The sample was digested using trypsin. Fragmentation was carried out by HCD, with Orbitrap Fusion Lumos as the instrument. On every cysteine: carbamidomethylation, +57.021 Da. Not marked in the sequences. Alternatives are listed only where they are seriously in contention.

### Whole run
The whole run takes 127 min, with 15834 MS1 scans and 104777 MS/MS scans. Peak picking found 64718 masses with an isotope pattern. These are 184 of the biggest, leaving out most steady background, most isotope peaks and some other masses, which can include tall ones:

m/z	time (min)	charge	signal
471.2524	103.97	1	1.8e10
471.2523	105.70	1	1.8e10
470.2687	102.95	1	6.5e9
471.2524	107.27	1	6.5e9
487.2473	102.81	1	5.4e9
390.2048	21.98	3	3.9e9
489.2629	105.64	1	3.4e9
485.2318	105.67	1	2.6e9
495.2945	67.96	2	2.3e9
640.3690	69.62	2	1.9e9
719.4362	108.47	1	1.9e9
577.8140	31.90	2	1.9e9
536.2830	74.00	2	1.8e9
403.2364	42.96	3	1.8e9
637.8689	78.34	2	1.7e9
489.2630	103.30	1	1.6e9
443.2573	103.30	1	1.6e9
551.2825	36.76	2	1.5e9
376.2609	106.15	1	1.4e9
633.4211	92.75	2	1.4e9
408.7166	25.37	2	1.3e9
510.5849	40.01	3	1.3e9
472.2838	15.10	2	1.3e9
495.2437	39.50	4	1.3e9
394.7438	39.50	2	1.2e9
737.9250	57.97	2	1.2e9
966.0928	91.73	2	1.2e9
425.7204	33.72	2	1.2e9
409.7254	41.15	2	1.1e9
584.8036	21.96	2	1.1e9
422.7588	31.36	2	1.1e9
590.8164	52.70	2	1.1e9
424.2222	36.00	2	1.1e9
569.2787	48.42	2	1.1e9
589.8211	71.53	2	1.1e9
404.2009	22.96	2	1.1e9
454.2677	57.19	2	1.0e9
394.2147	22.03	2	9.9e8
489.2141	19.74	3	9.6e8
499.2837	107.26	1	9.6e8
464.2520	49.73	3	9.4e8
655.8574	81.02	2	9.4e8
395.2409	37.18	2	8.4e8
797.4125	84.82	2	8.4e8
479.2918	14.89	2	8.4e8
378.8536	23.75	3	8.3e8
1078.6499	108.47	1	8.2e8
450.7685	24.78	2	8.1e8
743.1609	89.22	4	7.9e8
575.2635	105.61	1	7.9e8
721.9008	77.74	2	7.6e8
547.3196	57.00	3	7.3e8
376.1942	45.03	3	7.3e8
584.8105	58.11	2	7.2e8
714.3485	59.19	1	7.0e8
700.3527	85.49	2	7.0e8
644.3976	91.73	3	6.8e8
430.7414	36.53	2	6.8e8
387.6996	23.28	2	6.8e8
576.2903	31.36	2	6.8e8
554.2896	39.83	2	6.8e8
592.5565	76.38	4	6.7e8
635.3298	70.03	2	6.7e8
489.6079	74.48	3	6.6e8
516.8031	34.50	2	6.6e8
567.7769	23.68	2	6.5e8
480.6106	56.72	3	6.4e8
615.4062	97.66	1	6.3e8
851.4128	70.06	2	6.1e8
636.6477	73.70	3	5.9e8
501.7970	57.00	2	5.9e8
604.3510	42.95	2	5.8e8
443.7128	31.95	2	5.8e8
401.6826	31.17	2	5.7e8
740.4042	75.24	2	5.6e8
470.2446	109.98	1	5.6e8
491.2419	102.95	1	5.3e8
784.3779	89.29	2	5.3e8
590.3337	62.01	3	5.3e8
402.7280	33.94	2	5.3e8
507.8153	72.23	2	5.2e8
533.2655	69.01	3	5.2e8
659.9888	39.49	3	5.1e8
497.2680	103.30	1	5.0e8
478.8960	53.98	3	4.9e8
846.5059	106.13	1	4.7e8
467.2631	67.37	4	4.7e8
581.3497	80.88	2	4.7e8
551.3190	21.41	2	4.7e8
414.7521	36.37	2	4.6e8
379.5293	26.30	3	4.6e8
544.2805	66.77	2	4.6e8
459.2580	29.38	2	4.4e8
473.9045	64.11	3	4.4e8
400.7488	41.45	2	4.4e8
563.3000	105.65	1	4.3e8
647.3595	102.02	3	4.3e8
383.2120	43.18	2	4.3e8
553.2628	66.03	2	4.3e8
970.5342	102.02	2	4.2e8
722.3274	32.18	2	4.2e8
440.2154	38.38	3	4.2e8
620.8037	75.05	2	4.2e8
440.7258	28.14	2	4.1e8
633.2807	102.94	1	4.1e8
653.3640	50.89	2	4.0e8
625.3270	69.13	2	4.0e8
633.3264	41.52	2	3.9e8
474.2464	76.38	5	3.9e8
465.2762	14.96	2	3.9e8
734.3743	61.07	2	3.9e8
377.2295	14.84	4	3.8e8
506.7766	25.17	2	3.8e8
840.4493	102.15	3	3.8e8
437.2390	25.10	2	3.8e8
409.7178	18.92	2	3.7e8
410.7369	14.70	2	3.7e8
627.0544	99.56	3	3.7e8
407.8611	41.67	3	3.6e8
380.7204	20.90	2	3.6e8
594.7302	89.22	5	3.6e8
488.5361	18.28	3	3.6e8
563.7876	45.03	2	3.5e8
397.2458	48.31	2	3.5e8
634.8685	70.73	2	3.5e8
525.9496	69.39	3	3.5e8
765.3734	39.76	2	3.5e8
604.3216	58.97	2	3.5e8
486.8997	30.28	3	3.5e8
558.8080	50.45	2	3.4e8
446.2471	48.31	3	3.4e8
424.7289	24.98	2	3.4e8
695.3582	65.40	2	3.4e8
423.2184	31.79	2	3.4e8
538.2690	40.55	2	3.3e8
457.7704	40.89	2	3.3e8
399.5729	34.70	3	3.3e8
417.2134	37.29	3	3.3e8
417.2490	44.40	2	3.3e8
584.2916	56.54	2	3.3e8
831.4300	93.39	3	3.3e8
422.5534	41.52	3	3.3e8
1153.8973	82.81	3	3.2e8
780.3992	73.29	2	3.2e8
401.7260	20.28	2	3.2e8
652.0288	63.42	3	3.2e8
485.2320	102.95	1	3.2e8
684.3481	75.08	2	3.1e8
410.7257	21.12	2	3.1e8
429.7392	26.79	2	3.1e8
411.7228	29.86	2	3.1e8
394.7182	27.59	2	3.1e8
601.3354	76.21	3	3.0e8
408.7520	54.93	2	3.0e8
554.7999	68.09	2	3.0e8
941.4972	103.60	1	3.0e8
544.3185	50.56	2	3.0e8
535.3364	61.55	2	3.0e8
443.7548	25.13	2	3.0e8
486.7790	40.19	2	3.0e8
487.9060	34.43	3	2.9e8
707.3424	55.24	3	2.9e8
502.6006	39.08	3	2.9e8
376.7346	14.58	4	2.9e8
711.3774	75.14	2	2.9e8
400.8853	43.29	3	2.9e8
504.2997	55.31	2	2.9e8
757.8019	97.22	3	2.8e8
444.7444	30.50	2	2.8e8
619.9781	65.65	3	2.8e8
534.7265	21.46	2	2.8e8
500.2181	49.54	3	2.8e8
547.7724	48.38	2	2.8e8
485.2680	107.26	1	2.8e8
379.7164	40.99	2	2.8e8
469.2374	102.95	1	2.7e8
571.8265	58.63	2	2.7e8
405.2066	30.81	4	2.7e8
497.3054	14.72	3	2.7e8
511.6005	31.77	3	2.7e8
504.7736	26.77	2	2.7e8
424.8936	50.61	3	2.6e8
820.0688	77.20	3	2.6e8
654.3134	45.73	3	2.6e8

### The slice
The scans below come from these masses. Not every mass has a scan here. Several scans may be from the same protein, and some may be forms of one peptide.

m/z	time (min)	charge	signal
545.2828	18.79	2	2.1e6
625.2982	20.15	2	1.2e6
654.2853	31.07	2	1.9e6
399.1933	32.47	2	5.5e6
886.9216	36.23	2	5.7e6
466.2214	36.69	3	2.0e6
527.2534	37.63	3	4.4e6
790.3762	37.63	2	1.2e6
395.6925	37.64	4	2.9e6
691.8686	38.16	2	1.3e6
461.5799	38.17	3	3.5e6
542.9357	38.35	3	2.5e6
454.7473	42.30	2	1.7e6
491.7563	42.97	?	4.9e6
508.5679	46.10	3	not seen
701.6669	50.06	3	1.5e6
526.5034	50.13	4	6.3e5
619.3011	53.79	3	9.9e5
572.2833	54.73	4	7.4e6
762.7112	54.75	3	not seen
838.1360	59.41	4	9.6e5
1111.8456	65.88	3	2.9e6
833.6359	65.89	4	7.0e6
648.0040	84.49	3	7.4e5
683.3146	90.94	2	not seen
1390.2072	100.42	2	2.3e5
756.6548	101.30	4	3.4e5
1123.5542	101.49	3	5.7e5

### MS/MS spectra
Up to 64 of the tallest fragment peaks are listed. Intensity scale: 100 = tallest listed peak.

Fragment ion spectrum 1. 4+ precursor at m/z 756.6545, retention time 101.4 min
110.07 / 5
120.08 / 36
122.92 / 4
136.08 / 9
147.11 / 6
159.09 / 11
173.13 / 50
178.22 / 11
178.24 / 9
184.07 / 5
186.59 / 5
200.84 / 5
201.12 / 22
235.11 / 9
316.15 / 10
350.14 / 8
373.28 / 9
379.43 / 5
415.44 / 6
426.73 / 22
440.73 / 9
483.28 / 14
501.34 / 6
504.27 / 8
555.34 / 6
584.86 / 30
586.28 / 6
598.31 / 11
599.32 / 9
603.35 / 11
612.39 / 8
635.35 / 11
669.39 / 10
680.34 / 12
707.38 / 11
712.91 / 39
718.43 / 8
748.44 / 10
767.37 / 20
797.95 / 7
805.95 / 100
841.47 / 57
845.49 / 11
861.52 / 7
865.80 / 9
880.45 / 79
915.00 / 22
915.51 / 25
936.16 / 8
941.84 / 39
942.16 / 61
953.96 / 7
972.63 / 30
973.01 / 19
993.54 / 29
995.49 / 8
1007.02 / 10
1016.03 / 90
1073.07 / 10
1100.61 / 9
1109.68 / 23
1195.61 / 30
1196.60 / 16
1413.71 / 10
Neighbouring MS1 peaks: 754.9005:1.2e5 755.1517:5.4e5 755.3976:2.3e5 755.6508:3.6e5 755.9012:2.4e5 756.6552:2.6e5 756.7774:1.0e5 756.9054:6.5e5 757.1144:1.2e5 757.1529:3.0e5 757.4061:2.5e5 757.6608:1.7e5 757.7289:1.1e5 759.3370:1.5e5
Suggested sequence: SLDLSHNLISDFAWSDLHSLSALQLLK
Confidence: firm, 99%
Fragment assignments:
y14^2 805.95
y18^2 1016.03
b8 880.45
y15^2 841.47
a2 173.13
y25^3 941.84
y13^2 712.91
immonium F 120.08
b11 1195.61
y9 972.63
b9 993.54
y10 1109.68
b2 201.12
y16^2 915.00
b7 767.37
b22-H2O^2 1196.60
b11^2 598.31
immonium W 159.09
b13 1413.71
y18-H2O^2 1007.02
b3 316.15
y12^2 669.39
y3 373.28
y23^3 865.80
b8^2 440.73
internal SDF 350.14
y4 501.34
y10^2 555.34
y1 147.11
immonium H 110.07

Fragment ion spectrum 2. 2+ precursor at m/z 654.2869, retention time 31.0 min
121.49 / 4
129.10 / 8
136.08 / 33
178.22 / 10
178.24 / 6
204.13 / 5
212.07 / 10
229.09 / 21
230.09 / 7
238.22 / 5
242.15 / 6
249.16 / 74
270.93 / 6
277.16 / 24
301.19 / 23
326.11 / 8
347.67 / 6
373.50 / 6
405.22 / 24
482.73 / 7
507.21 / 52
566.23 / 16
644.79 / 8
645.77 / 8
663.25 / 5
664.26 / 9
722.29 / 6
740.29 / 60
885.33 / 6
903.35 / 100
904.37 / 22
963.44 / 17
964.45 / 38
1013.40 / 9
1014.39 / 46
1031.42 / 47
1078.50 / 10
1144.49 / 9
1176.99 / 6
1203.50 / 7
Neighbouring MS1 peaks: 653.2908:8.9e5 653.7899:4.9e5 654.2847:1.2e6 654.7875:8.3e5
Suggested sequence: YLQYSSSCN(deam)GK
Confidence: good, 95%
Fragment assignments:
y8 903.35
a2 249.16
y7 740.29
y9-H2O^2 507.21
y9 1031.42
y9-NH3 1014.39
immonium Y 136.08
b2 277.16
b3 405.22
y5 566.23
y9-H2O 1013.40
y10 1144.49
parent-NH3^2 645.77
y1-H2O 129.10
y8-H2O 885.33
y7-H2O 722.29
internal LQ 242.15
y2 204.13

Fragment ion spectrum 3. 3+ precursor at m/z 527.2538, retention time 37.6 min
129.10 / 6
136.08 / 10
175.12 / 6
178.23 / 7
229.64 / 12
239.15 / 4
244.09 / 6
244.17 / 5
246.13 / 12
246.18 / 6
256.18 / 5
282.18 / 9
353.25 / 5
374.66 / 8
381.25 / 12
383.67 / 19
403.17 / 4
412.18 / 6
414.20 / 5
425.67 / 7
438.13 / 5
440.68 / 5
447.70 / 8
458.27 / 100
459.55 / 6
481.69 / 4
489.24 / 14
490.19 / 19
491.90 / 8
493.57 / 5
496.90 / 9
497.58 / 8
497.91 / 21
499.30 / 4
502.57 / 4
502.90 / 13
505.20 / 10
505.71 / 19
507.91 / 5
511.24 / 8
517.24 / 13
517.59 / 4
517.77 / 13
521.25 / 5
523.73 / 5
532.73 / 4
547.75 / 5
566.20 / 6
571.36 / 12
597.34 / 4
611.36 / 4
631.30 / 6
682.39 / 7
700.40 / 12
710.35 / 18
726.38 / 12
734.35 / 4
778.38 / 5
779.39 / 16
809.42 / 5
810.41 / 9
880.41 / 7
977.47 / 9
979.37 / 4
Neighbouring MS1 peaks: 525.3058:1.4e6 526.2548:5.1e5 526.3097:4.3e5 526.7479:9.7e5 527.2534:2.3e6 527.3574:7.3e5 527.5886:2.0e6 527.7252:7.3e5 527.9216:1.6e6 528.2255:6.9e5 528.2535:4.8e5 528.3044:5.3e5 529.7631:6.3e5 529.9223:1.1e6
Suggested sequence: VREQSVQEIPVSR + an iron(III) ion in place of three protons (+52.911 Da) (site open)
Confidence: good, 90%
Fragment assignments:
y4 458.27
y6 700.40
y4^2 229.64
y5 571.36
b8^2 505.20
y6-H2O 682.39
y1 175.12
b4 566.20
parent-H2O^3 521.25
b3 438.13
b7^2 440.68
b2 256.18
b2-NH3 239.15

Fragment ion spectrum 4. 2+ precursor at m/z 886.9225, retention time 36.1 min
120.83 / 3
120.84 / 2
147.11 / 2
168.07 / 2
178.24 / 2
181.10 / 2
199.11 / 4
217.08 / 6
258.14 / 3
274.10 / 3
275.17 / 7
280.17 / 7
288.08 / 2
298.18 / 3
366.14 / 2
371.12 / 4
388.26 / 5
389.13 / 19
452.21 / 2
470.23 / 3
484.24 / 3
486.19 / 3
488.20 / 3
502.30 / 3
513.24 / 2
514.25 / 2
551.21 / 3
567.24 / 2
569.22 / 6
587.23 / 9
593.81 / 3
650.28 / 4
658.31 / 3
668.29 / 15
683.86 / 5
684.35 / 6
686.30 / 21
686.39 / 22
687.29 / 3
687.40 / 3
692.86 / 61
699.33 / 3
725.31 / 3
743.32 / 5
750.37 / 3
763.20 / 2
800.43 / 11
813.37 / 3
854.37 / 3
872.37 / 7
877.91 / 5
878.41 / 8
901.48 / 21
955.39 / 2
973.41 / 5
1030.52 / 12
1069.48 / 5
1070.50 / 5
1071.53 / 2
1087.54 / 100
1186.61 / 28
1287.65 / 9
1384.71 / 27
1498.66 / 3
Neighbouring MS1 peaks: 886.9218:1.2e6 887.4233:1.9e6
Suggested sequence: TDGDPTVGETNPSNIQK
Confidence: firm, 99%
Fragment assignments:
y10 1087.54
y13^2 692.86
y11 1186.61
y13 1384.71
y6 686.39
y8 901.48
b7 686.30
b4 389.13
b7-H2O 668.29
y9 1030.52
y7 800.43
y12 1287.65
b6 587.23
parent-NH3^2 878.41
b9 872.37
y2 275.17
internal PTV-H2O 280.17
b2 217.08
y13-NH3^2 684.35
b6-H2O 569.22
parent-H2O^2 877.91
y10-NH3 1070.50
y13-H2O^2 683.86
y3 388.26
b8 743.32
b10 973.41
b4-H2O 371.12
internal PT 199.11
y2-NH3 258.14
y11^2 593.81
y4 502.30
y14^2 750.37
internal PTV 298.18
b3 274.10
a7 658.31
b5 486.19
b8-H2O 725.31
b9-H2O 854.37
b15 1498.66
internal DGD 288.08
internal PT-H2O 181.10
y1 147.11
b10-H2O 955.39

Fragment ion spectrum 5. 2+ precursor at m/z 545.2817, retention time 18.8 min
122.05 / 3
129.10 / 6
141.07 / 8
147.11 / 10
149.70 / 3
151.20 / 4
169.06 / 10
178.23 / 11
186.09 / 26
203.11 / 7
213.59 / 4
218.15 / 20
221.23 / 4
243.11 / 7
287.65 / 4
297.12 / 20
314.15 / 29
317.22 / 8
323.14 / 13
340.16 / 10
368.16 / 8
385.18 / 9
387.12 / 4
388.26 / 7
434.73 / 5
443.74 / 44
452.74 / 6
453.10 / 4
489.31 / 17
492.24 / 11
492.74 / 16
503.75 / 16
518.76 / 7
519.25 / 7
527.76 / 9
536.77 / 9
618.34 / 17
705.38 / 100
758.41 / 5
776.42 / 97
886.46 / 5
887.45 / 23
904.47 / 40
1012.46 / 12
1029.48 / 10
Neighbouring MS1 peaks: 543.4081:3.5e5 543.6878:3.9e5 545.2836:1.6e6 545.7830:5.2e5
Suggested sequence: ANQASETAVAK
Confidence: firm, 99%
From: ATP-citrate synthase (Acly, Q91V92)
Fragment assignments:
y7 705.38
y8 776.42
y9-H2O^2 443.74
y9 904.47
b3 314.15
b2 186.09
y9-NH3 887.45
y2 218.15
b3-NH3 297.12
y5 489.31
y6 618.34
b2-NH3 169.06
y1 147.11
parent-NH3^2 536.77
b4 385.18
b4-NH3 368.16
y3 317.22
internal NQ 243.11
y4 388.26
y9^2 452.74
y1-H2O 129.10
y9-H2O 886.46
y8-H2O 758.41

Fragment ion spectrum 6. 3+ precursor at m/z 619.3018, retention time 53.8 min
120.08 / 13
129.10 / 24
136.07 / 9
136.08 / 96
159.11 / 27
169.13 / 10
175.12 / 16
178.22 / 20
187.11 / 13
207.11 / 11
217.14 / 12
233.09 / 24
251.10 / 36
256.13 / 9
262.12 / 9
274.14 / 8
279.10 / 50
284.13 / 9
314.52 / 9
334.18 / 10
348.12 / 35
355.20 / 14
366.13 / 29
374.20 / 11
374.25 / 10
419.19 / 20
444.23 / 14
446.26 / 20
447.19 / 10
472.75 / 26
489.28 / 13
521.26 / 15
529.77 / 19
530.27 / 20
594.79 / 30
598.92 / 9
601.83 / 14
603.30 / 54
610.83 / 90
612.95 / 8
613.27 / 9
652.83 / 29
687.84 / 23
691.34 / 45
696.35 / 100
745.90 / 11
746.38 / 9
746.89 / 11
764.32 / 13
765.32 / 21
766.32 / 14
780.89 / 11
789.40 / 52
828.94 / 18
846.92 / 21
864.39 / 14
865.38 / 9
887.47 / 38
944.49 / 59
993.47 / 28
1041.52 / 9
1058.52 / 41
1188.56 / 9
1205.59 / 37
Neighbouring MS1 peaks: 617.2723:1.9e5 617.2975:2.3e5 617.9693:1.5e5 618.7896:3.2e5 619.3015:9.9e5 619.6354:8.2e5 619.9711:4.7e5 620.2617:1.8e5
Suggested sequence: YDSVSVFNGPVSDDAKR
Confidence: firm, 99%
Fragment assignments:
y13^2 696.35
immonium Y 136.08
y9 944.49
y11^2 603.30
y15^2 789.40
b2 279.10
y6 691.34
y10 1058.52
y8 887.47
y11 1205.59
a2 251.10
b3-H2O 348.12
y11-NH3^2 594.79
b3 366.13
y12^2 652.83
internal SV-CO 159.11
y9^2 472.75
y13-NH3^2 687.84
y16^2 846.92
y10^2 iso1 530.27
y10^2 529.77
y1 175.12
y10-NH3^2 521.26
y8^2 444.23
internal SV 187.11
y4 489.28
immonium F 120.08
y14^2 745.90
y15-NH3^2 780.89
y3 374.25
internal SVF 334.18
b4-H2O 447.19
y11-NH3 1188.56
y10-NH3 1041.52
internal SVS-H2O 256.13
internal FN 262.12
internal SVS 274.14

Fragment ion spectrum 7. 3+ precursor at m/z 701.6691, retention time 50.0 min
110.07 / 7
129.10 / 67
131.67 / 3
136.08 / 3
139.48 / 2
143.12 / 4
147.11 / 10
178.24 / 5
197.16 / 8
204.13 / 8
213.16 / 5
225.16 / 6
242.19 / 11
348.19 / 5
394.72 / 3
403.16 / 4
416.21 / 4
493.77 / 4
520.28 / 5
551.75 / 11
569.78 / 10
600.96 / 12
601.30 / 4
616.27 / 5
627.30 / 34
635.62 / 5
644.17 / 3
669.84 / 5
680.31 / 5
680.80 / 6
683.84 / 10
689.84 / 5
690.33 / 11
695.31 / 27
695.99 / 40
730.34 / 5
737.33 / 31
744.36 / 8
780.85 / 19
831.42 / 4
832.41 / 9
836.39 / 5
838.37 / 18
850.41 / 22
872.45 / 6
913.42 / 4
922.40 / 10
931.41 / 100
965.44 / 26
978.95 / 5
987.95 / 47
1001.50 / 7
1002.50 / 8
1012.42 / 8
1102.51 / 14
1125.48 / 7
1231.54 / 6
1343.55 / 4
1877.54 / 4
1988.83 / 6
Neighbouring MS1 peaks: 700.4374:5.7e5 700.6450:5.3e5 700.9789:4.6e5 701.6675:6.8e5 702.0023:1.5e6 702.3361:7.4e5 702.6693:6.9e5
Suggested sequence: KIWDTVEEHDIGCTAGSGK
Confidence: firm, 99%
Fragment assignments:
y17^2 931.41
y1-H2O 129.10
y18^2 987.95
parent-NH3^3 695.99
b10^2 627.30
y8 737.33
y10 965.44
y9 850.41
y15^2 780.85
y16^2 838.37
y11 1102.51
b2 242.19
y11^2 551.75
y17-H2O^2 922.40
b9^2 569.78
y1 147.11
b11^2 683.84
y9-H2O 832.41
y2 204.13
b8 iso1 1002.50
b8 1001.50
immonium H 110.07
y12 1231.54
b7 872.45
y13^2 680.80
b2-NH3 225.16
y14^2 730.34
y4 348.19
y6 520.28
y7 680.31
b18^2 978.95
y12^2 616.27
y13-NH3 1343.55
internal WDT 403.16

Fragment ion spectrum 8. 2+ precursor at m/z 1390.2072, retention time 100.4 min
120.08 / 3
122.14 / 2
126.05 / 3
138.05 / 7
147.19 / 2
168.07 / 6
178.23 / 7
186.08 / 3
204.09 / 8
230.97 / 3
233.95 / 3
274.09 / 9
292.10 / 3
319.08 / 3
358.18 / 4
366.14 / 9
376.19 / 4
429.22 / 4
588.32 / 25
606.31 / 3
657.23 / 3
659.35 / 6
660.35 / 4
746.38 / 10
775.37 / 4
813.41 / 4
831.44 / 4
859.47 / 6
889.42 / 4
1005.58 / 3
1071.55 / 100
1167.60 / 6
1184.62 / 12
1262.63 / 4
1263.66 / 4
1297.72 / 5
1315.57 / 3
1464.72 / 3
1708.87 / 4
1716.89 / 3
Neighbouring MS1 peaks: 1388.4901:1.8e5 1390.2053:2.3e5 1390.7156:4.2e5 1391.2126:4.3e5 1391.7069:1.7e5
Suggested sequence: EVFAPSSIFQDNFLIPDISAPGTWK
Confidence: good, 90%
Fragment assignments:
y10 1071.55
y5 588.32
y11 1184.62
y7 746.38
y8 859.47
y6 659.35
y11-NH3 1167.60
y12 1297.72
b3 376.19
b15 1708.87
b8-H2O 813.41
b3-H2O 358.18
b8 831.44
b4-H2O 429.22
immonium F 120.08

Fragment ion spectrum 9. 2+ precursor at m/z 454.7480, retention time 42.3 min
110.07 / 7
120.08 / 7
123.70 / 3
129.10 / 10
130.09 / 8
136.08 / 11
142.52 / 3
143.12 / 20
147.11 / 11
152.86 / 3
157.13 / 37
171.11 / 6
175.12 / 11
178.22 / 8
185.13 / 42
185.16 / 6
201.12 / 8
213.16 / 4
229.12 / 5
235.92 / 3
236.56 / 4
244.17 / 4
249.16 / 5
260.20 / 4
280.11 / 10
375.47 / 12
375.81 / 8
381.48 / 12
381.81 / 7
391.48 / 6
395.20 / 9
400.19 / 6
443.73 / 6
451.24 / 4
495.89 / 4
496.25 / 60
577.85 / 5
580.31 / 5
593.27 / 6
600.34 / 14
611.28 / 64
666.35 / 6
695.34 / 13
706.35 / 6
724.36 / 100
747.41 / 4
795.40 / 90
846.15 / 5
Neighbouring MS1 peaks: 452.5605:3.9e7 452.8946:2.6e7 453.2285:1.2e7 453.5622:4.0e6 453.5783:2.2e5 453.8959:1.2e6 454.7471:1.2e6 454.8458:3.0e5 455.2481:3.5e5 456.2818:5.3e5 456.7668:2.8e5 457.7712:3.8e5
Suggested sequence: IAIDTGYR
Confidence: firm, 99%
Fragment assignments:
y6 724.36
y7 795.40
y5 611.28
y4 496.25
b2 185.13
a2 157.13
immonium Y 136.08
y1 175.12
y3 395.20
internal ID-CO 201.12
y6-H2O 706.35
y5-H2O 593.27
internal ID 229.12

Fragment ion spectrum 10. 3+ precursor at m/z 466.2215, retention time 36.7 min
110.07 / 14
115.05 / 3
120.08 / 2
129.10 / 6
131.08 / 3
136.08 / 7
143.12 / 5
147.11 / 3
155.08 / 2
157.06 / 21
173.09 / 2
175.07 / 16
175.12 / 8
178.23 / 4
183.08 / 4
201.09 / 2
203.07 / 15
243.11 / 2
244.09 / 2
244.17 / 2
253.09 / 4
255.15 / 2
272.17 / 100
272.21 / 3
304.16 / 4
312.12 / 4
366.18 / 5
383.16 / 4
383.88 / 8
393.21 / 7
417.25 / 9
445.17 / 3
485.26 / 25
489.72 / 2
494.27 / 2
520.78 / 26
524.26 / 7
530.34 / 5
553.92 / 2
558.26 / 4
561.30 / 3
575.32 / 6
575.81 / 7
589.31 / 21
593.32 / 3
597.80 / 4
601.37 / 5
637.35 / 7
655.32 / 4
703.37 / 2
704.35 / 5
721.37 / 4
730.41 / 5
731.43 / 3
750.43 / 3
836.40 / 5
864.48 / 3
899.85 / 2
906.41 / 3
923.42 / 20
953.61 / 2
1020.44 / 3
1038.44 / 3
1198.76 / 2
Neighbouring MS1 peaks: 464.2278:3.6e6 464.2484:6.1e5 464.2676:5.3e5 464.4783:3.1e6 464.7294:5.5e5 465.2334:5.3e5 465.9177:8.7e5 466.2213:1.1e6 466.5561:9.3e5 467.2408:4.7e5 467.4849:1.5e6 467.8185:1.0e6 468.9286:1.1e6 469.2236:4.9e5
Suggested sequence: SDSDQNLLHDPR
Confidence: firm, 99%
Fragment assignments:
y2 272.17
a2 175.07
b2 203.07
immonium H 110.07
y1 175.12
y5 637.35
y4 524.26
internal LHD 366.18
y10^2 597.80
y11^2 655.32
y6 750.43
y7 864.48
internal SDQN 445.17
y2-NH3 255.15

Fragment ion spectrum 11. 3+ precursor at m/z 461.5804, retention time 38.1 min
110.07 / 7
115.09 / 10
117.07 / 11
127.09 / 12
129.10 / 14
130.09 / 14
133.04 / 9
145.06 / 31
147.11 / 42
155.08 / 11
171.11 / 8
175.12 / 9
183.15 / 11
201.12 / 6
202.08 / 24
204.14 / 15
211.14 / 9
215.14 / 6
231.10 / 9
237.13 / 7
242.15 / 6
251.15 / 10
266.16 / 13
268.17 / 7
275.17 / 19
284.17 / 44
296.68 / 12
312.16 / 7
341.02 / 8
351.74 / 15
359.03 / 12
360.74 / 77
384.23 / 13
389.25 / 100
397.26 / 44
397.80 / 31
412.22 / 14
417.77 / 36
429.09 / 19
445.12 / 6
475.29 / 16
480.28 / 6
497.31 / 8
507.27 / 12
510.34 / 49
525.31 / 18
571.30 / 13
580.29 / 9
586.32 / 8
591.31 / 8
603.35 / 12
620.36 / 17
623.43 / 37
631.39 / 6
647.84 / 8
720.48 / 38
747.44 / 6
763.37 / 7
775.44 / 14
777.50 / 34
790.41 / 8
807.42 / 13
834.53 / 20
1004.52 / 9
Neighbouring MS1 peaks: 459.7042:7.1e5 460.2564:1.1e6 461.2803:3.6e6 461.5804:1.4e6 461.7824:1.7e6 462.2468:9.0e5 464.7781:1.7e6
Suggested sequence: AAVHQLCQSLAGK
Confidence: firm, 99%
Fragment assignments:
y1 147.11
y3 275.17
b6 620.36
y5 475.29
y2 204.14
y1-H2O 129.10
y1-NH3 130.09
y10^2 571.30
b5 507.27
y6 603.35
a2 115.09
immonium C(cam) 133.04
y9 1004.52
y6-NH3 586.32
y12-NH3^2 647.84
immonium H 110.07
y7 763.37
b3 242.15

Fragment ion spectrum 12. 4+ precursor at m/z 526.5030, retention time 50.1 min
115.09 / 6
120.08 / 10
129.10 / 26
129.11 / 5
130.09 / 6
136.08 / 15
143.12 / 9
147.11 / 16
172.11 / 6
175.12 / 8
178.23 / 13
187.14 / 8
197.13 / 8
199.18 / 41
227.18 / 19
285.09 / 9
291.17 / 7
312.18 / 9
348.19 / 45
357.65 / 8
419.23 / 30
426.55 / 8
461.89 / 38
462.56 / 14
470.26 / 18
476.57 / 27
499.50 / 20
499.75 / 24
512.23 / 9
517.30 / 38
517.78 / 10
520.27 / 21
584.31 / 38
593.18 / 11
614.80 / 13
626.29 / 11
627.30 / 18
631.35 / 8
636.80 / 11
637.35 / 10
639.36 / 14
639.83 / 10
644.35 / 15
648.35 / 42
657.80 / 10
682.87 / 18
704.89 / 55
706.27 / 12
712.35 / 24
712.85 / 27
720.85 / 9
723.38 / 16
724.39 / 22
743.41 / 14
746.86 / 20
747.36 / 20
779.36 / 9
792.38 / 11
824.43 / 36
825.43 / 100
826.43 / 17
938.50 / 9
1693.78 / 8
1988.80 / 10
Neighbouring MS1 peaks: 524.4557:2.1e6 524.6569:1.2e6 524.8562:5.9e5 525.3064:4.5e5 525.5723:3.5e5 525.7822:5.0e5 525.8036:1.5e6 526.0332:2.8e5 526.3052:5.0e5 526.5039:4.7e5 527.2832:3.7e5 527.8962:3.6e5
The same neutral mass as scan 7, in a different charge state and at about the same time. The peaks in common include that scan's b10^2, y1, y4 and y6.
Suggested sequence: KIWDTVEEHDIGCTAGSGK
Confidence: firm, 99%
Fragment assignments:
y4 348.19
y5 419.23
b12^2 iso1 712.85
y1-H2O 129.10
b12^2 712.35
y6 520.27
b10^2 627.30
y1 147.11
b5 644.35
b6 743.41
b13^2 792.38
y3 291.17
y1-NH3 130.09

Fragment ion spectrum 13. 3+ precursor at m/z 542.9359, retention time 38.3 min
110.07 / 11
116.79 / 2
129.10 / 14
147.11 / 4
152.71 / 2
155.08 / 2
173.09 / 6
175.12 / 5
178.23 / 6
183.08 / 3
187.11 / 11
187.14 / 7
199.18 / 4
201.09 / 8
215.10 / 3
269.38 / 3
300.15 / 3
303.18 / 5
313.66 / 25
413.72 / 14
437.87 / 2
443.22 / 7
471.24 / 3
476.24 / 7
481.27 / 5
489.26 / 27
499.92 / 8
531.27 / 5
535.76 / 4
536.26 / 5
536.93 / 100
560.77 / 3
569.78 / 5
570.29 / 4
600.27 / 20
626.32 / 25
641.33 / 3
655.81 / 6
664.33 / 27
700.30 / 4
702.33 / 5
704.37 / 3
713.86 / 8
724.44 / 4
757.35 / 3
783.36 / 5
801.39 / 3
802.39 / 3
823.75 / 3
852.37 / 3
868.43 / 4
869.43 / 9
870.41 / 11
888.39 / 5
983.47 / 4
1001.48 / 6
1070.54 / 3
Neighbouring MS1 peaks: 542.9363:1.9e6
Suggested sequence: EAVKEEDSIHWQR
Confidence: firm, 99%
Fragment assignments:
parent-H2O^3 536.93
y10^2 664.33
y3 489.26
y4 626.32
y4^2 313.66
y9^2 600.27
y6^2 413.72
immonium H 110.07
y11^2 713.86
b2 201.09
y12^3 499.92
y11^3 476.24
y10^3 443.22
y10-NH3^2 655.81
a2 173.09
b9 1001.48
y1 175.12
b8 888.39
y2 303.18
b7-H2O 783.36
b10^2 569.78
b9-H2O 983.47
y8^2 535.76
b3 300.15
y7^2 471.24
b2-H2O 183.08
b10-H2O^2 560.77

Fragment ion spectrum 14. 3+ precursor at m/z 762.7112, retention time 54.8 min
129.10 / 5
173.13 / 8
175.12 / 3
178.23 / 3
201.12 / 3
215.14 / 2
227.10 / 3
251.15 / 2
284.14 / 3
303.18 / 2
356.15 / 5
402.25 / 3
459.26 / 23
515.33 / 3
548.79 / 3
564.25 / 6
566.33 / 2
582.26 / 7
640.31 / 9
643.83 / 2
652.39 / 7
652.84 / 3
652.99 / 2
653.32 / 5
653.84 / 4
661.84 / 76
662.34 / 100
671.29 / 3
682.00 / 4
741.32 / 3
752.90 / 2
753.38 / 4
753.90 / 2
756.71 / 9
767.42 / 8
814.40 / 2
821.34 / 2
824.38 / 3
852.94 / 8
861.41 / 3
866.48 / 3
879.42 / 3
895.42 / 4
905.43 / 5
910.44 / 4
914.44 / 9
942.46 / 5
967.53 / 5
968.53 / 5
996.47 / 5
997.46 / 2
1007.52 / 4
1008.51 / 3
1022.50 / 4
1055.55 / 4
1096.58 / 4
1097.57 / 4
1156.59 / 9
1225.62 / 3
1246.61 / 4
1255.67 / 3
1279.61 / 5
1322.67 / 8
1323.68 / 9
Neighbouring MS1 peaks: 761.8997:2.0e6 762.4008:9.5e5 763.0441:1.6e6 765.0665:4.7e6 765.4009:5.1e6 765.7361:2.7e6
Suggested sequence: EISHDPSLKPWTASYDPGSAK
Confidence: good, 90%
Fragment assignments:
y5 459.26
b16^2 914.44
parent-H2O^3 756.71
y12^2 640.31
y16^2 852.94
b5 582.26
b5-H2O 564.25
y12 1279.61
b16-H2O^2 905.43
y1-H2O 129.10
y18^3 iso1 653.32
y10 996.47
y9 895.42
b9 1007.52
y19^3 682.00
y19^2 1022.50
y8 824.38
b8 879.42
b8-H2O 861.41
y2-NH3 201.12
y18^3 652.99
a2 215.14
Likely also present: SLPEETVDHIVQR (2+, m/z 761.90): y1 175.12, y2 303.18, y3 402.25, y4 515.33, y5 652.39, y6 767.42, y8 967.53, y9 1096.58, y10 1225.62, y11 1322.67

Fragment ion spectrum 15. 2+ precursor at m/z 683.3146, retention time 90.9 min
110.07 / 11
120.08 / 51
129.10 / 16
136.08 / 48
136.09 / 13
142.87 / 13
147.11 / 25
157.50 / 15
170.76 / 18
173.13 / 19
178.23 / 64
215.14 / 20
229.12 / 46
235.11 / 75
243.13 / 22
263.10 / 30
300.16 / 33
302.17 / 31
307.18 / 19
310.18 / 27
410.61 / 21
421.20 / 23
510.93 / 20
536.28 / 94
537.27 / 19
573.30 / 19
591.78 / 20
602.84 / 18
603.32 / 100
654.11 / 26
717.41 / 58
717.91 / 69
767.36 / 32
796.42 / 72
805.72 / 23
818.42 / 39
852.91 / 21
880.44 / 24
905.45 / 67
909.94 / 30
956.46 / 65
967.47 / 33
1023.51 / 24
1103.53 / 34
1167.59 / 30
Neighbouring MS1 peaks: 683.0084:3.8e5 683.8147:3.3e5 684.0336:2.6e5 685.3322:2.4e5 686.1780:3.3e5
Suggested sequence: DFFCLFPEYK
Confidence: firm, 99%
Fragment assignments:
y4 536.28
a2 235.11
y6 796.42
y7 956.46
immonium F 120.08
immonium Y 136.08
y8 1103.53
b2 263.10
y2 310.18
y1 147.11
y1-H2O 129.10

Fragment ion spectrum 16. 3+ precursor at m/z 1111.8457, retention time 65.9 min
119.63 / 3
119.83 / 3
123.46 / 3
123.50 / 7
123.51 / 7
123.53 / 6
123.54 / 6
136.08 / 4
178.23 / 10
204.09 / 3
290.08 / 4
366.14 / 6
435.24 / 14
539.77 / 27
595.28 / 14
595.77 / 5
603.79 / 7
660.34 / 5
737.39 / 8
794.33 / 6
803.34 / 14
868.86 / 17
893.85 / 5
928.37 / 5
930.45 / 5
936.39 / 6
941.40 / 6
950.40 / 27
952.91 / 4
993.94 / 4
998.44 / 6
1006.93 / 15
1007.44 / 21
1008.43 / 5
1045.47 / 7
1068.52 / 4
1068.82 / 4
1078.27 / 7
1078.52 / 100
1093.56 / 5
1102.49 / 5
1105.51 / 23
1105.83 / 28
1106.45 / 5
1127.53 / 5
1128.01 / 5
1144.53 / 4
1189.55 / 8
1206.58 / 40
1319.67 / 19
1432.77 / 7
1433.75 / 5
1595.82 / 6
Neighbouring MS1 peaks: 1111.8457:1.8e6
Suggested sequence: ECEEIIRN(deam)GGETSEMYLIQPEDSSKPYR at M+2
Confidence: good, 90%
Fragment assignments:
y9 1078.52
y10 1206.58
b16^2 950.40
y9^2 539.77
parent-NH3^3 1105.51
y11 1319.67
b15^2 868.86
b17^2 1006.93
b14^2 803.34
y10-NH3^2 595.28
y3 435.24
y6 737.39
y10-NH3 1189.55
b8 1045.47
y10^2 603.79
y13 1595.82
b16-H2O^2 941.40
b14-H2O^2 794.33
b7 930.45
b19^2 1127.53
y11^2 660.34
b9 1102.49
b2 290.08
immonium Y 136.08

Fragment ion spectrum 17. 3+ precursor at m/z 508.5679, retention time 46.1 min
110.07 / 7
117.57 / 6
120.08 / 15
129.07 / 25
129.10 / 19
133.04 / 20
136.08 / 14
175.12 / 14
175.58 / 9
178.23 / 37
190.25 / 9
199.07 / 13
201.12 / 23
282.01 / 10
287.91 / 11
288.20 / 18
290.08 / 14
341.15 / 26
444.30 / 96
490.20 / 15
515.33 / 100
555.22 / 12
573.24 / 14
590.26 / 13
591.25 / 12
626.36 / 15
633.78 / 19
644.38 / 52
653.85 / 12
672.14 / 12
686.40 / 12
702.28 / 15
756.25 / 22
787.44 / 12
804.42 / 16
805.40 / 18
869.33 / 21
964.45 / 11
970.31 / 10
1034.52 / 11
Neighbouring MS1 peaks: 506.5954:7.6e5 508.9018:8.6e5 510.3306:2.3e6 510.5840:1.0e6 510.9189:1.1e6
Suggested sequence: EQTMTECEAGVLR
Confidence: firm, 99%
Fragment assignments:
y5 515.33
y4 444.30
y6 644.38
b3-H2O 341.15
internal AG 129.07
immonium C(cam) 133.04
y2 288.20
y7 804.42
b4 490.20
y6-H2O 626.36
b6-H2O 702.28
y1 175.12
internal EC 290.08
b5-H2O 573.24
b5 591.25

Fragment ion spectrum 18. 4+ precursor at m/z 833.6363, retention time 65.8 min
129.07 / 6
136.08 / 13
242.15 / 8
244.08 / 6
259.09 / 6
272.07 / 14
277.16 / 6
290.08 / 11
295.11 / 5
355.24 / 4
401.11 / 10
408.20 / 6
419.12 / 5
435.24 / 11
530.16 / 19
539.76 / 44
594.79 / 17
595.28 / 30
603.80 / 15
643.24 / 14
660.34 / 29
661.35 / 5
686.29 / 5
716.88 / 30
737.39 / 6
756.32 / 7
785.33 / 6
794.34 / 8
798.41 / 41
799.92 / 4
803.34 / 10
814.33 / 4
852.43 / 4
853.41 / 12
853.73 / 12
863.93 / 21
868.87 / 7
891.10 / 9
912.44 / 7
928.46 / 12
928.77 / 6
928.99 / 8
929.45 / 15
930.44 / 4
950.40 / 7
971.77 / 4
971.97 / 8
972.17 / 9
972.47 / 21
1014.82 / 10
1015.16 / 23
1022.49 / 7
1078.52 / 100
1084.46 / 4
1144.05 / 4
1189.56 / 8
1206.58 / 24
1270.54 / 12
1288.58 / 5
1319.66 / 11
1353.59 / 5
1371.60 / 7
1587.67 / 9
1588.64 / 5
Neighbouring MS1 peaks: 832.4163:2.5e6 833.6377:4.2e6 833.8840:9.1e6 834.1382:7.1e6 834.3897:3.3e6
Suggested sequence: ECEEIIRN(deam)GGETSEMYLIQPEDSSKPYR
Confidence: good, 95%
Fragment assignments:
y9 1078.52
y9^2 539.76
y13^2 798.41
y10-NH3^2 595.28
y12^2 716.88
y11^2 660.34
y10 1206.58
y26^3 iso1 1015.16
y14^2 863.93
b4-H2O 530.16
y10-H2O^2 594.79
y10^2 603.80
b5-H2O 643.24
b2-H2O 272.07
immonium Y 136.08
b11-H2O 1270.54
y15^2 928.46
y22^3 853.41
y3 435.24
y11 1319.66
b2 290.08
b14^2 803.34
y26^3 1014.82
b3-H2O 401.11
y23^3 891.10
b14-H2O 1587.67
y10-NH3 1189.56
internal IQ 242.15
y16^2 971.97
b14-H2O^2 794.34
y17^2 1022.49
b16^2 950.40
b12-H2O 1371.60
b7-H2O 912.44
b6-H2O 756.32
b15^2 868.87
internal YL 277.16
y6 737.39
internal MYL 408.20
internal EE 259.09
b12-H2O^2 686.29
b14-NH3 1588.64
internal MY 295.11
b3 419.12
b7 930.44
y7 852.43
internal LIQ 355.24

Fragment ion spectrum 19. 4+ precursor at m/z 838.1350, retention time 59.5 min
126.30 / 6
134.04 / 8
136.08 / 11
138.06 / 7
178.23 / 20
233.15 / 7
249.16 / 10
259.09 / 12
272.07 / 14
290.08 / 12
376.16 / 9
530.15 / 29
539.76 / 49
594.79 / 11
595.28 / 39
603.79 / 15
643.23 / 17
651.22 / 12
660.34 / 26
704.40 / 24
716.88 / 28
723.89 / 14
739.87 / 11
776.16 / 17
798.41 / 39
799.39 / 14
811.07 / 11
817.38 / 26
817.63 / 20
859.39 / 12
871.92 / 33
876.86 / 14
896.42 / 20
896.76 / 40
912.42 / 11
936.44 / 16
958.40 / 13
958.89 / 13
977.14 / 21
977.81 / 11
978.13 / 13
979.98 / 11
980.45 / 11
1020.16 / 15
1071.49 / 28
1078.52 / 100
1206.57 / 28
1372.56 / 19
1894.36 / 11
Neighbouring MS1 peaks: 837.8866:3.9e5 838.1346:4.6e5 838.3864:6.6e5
Suggested sequence: ECEEIIRN(deam)GGETSEM(ox)YLIQPEDSSKPYR at M+2
Confidence: good, 90%
Fragment assignments:
y9 1078.52
y9^2 539.76
y23^3 iso1 896.76
y13^2 798.41
y10-NH3^2 595.28
y14^2 871.92
b4-H2O 530.15
y10 1206.57
y12^2 716.88
y11^2 660.34
y25^3 977.14
y23^3 896.42
b12-NH3 1372.56
b5-H2O 643.23
y15^2 936.44
y10^2 603.79
y26^3 1020.16
b15^2 876.86
b2-H2O 272.07
b16^2 958.40
internal EE 259.09
b2 290.08
y16^2 979.98
immonium Y 136.08
b7-H2O 912.42
y10-H2O^2 594.79

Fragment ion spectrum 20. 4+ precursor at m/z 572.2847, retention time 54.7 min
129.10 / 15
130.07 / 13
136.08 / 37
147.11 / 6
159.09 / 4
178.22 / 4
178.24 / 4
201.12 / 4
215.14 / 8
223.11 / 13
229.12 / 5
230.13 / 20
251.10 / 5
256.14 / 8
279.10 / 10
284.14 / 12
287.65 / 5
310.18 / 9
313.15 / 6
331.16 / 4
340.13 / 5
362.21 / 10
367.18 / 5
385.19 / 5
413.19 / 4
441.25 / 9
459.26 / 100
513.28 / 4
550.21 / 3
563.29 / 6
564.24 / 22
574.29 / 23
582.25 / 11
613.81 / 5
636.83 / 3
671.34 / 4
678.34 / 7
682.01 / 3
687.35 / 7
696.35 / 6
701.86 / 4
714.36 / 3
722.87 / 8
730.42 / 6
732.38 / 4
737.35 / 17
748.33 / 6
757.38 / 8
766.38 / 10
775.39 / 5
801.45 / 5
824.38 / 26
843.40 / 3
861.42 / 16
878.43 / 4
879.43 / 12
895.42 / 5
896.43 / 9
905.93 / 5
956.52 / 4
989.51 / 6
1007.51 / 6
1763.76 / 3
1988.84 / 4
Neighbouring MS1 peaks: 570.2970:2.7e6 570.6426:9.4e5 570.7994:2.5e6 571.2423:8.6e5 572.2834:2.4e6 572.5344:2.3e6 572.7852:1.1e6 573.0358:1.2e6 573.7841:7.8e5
The same neutral mass as scan 14, at another charge and at about the same time. Shared peaks include that scan's b5, b8, b9, y5, y8, y9 and y19^3.
Suggested sequence: EISHDPSLKPWTASYDPGSAK
Confidence: firm, 99%
Fragment assignments:
y5 459.26
immonium Y 136.08
y8 824.38
y6 574.29
b5-H2O 564.24
y5^2 230.13
y7 737.35
b8-H2O 861.42
y1-H2O 129.10
internal SY-CO 223.11
internal PW 284.14
b8 879.43
b5 582.25
internal YD 279.10
b14-H2O^2 766.38
y4 362.21
y5-H2O 441.25
a2 215.14
b13-H2O^2 722.87
internal PW-CO 256.14
b12-H2O^2 687.35
y1 147.11
b7-H2O 748.33
b12^2 696.35
b9-H2O 989.51
internal PGSA 313.15
b9 1007.51
internal SY 251.10
y9 895.42
internal PWT-H2O 367.18
b14^2 775.39
internal SHD 340.13
internal PWT 385.19
b16-NH3^2 905.93
y6^2 287.65
internal KPWT 513.28
immonium W 159.09
y2-NH3 201.12
b11-H2O^2 636.83
y19^3 682.01

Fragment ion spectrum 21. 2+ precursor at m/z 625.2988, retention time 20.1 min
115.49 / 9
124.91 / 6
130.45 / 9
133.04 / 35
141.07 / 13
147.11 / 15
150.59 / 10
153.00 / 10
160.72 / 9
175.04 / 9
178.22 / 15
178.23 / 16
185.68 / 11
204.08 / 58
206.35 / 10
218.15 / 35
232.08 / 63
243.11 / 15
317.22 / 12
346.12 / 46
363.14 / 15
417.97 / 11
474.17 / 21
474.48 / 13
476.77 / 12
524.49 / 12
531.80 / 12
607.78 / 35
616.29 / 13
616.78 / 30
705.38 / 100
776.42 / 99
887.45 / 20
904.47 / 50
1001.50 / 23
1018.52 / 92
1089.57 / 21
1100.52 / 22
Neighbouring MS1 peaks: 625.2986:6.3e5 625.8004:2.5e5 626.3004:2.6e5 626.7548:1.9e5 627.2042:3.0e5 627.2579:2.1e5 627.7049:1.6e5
Compared with scan 5, the neutral mass is about 160.03 Da heavier. The peaks in common include scan 5's y1, y2, y3, y7, y8 and y9. Moved by the same mass: scan 5's b2 to 346.12 (b3 here), b3 to 474.17 (b4 here).
Suggested sequence: CANQASETAVAK
Confidence: firm, 99%
From: ATP-citrate synthase (Acly, Q91V92)
Fragment assignments:
y7 705.38
y8 776.42
y10 1018.52
b2 232.08
a2 204.08
y9 904.47
b3 346.12
y2 218.15
a1 133.04
parent-NH3^2 616.78
y10-NH3 1001.50
b4 474.17
y11 1089.57
y9-NH3 887.45
internal NQ 243.11
y1 147.11
parent-H2O^2 616.29
y3 317.22

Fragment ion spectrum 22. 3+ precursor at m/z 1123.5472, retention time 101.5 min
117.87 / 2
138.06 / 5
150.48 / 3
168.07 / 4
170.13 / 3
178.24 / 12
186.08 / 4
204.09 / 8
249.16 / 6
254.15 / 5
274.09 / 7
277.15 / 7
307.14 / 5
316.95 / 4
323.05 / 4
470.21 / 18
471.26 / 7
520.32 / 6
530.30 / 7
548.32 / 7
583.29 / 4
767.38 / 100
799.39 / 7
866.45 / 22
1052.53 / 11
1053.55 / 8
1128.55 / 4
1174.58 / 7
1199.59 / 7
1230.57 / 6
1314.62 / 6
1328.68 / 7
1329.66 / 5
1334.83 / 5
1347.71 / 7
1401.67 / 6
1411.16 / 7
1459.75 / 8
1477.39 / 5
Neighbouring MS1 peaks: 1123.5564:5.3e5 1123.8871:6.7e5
Suggested sequence: IYLGTPPQ(deam)EFTVLFDTGSSDFWVPSIYCK
Confidence: tentative, 45%
Close rivals: IYLGTPPQEFTVLFDTGSSDFWVPSIYCK at M+1 [tentative, 40%]
A deamidated peptide is hard to tell from a heavier isotope of the unmodified one.
Fragment assignments under the best match:
y6 767.38
y7 866.45
y3 470.21
y8 1052.53
b5 548.32
b2 277.15
y24^2 1411.16
b5-H2O 530.30
b12 1347.71
y9 1199.59
y10 1314.62
y11 1401.67
a2 249.16
y2 307.14
b12-H2O 1329.66
y4 583.29

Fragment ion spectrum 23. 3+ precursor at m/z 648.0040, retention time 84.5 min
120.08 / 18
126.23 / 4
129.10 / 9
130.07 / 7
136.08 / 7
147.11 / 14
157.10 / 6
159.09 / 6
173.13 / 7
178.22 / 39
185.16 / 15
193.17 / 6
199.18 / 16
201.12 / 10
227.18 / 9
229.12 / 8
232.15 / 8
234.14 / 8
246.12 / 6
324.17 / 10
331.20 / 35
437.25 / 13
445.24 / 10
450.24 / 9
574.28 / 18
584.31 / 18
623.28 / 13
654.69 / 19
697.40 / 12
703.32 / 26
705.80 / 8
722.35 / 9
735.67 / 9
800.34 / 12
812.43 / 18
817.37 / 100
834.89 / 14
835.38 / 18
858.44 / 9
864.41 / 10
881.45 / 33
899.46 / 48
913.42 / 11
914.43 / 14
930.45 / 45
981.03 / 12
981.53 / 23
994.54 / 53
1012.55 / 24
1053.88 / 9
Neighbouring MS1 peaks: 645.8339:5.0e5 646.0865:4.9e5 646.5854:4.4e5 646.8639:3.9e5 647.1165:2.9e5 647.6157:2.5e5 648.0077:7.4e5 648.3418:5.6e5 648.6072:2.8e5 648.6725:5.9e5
Suggested sequence: SVHLFIDSLLNEENPSK
Confidence: firm, 99%
Fragment assignments:
y7 817.37
b9-H2O 994.54
b8 899.46
y8 930.45
y3 331.20
b8-H2O 881.45
y6 703.32
b9 1012.55
y5 574.28
immonium F 120.08
b5 584.31
b7 812.43
internal LL-CO 199.18
y1 147.11
b4 437.25
b6 697.40
y7-NH3 800.34
y8-NH3 913.42
b3 324.17
y4 445.24
internal SL 201.12
b8^2 450.24
internal LL 227.18
y1-H2O 129.10
y2 234.14
internal ID 229.12
internal SL-CO 173.13
y3-H2O^2 157.10

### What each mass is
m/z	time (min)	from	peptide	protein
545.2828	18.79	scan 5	ANQASETAVAK	Acly
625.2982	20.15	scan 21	CANQASETAVAK	Acly
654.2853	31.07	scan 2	YLQYSSSCN(deam)GK	-
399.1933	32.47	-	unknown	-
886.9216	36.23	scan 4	TDGDPTVGETNPSNIQK	-
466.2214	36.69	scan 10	SDSDQNLLHDPR	-
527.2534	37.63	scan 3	VREQSVQEIPVSR, carrying an iron(III) ion in place of three protons (+52.911 Da) at an undetermined site	-
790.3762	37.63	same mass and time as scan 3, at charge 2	VREQSVQEIPVSR plus an iron(III) ion in place of three protons (+52.911 Da), site not determined	-
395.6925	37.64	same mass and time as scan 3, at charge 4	VREQSVQEIPVSR + an iron(III) ion in place of three protons (+52.911 Da) (site open)	-
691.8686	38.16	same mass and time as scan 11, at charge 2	AAVHQLCQSLAGK	-
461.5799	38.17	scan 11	AAVHQLCQSLAGK	-
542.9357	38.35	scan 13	EAVKEEDSIHWQR	-
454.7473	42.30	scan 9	IAIDTGYR	-
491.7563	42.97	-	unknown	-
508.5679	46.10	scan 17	EQTMTECEAGVLR	-
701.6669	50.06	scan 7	KIWDTVEEHDIGCTAGSGK	-
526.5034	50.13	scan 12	KIWDTVEEHDIGCTAGSGK	-
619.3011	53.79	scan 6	YDSVSVFNGPVSDDAKR	-
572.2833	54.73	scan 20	EISHDPSLKPWTASYDPGSAK	-
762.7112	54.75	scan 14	EISHDPSLKPWTASYDPGSAK	-
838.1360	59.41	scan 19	ECEEIIRN(deam)GGETSEM(ox)YLIQPEDSSKPYR at M+2	-
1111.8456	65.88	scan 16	ECEEIIRN(deam)GGETSEMYLIQPEDSSKPYR at M+2	-
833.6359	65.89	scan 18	ECEEIIRN(deam)GGETSEMYLIQPEDSSKPYR	-
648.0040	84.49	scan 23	SVHLFIDSLLNEENPSK	-
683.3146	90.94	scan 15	DFFCLFPEYK	-
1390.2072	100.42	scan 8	EVFAPSSIFQDNFLIPDISAPGTWK	-
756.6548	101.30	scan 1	SLDLSHNLISDFAWSDLHSLSALQLLK	-
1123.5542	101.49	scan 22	IYLGTPPQ(deam)EFTVLFDTGSSDFWVPSIYCK (uncertain)	-

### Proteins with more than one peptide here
- Scans 5 and 21: 2 peptides of ATP-citrate synthase (Acly, Q91V92). These scans cover residues 754-765 of its 1091 residues.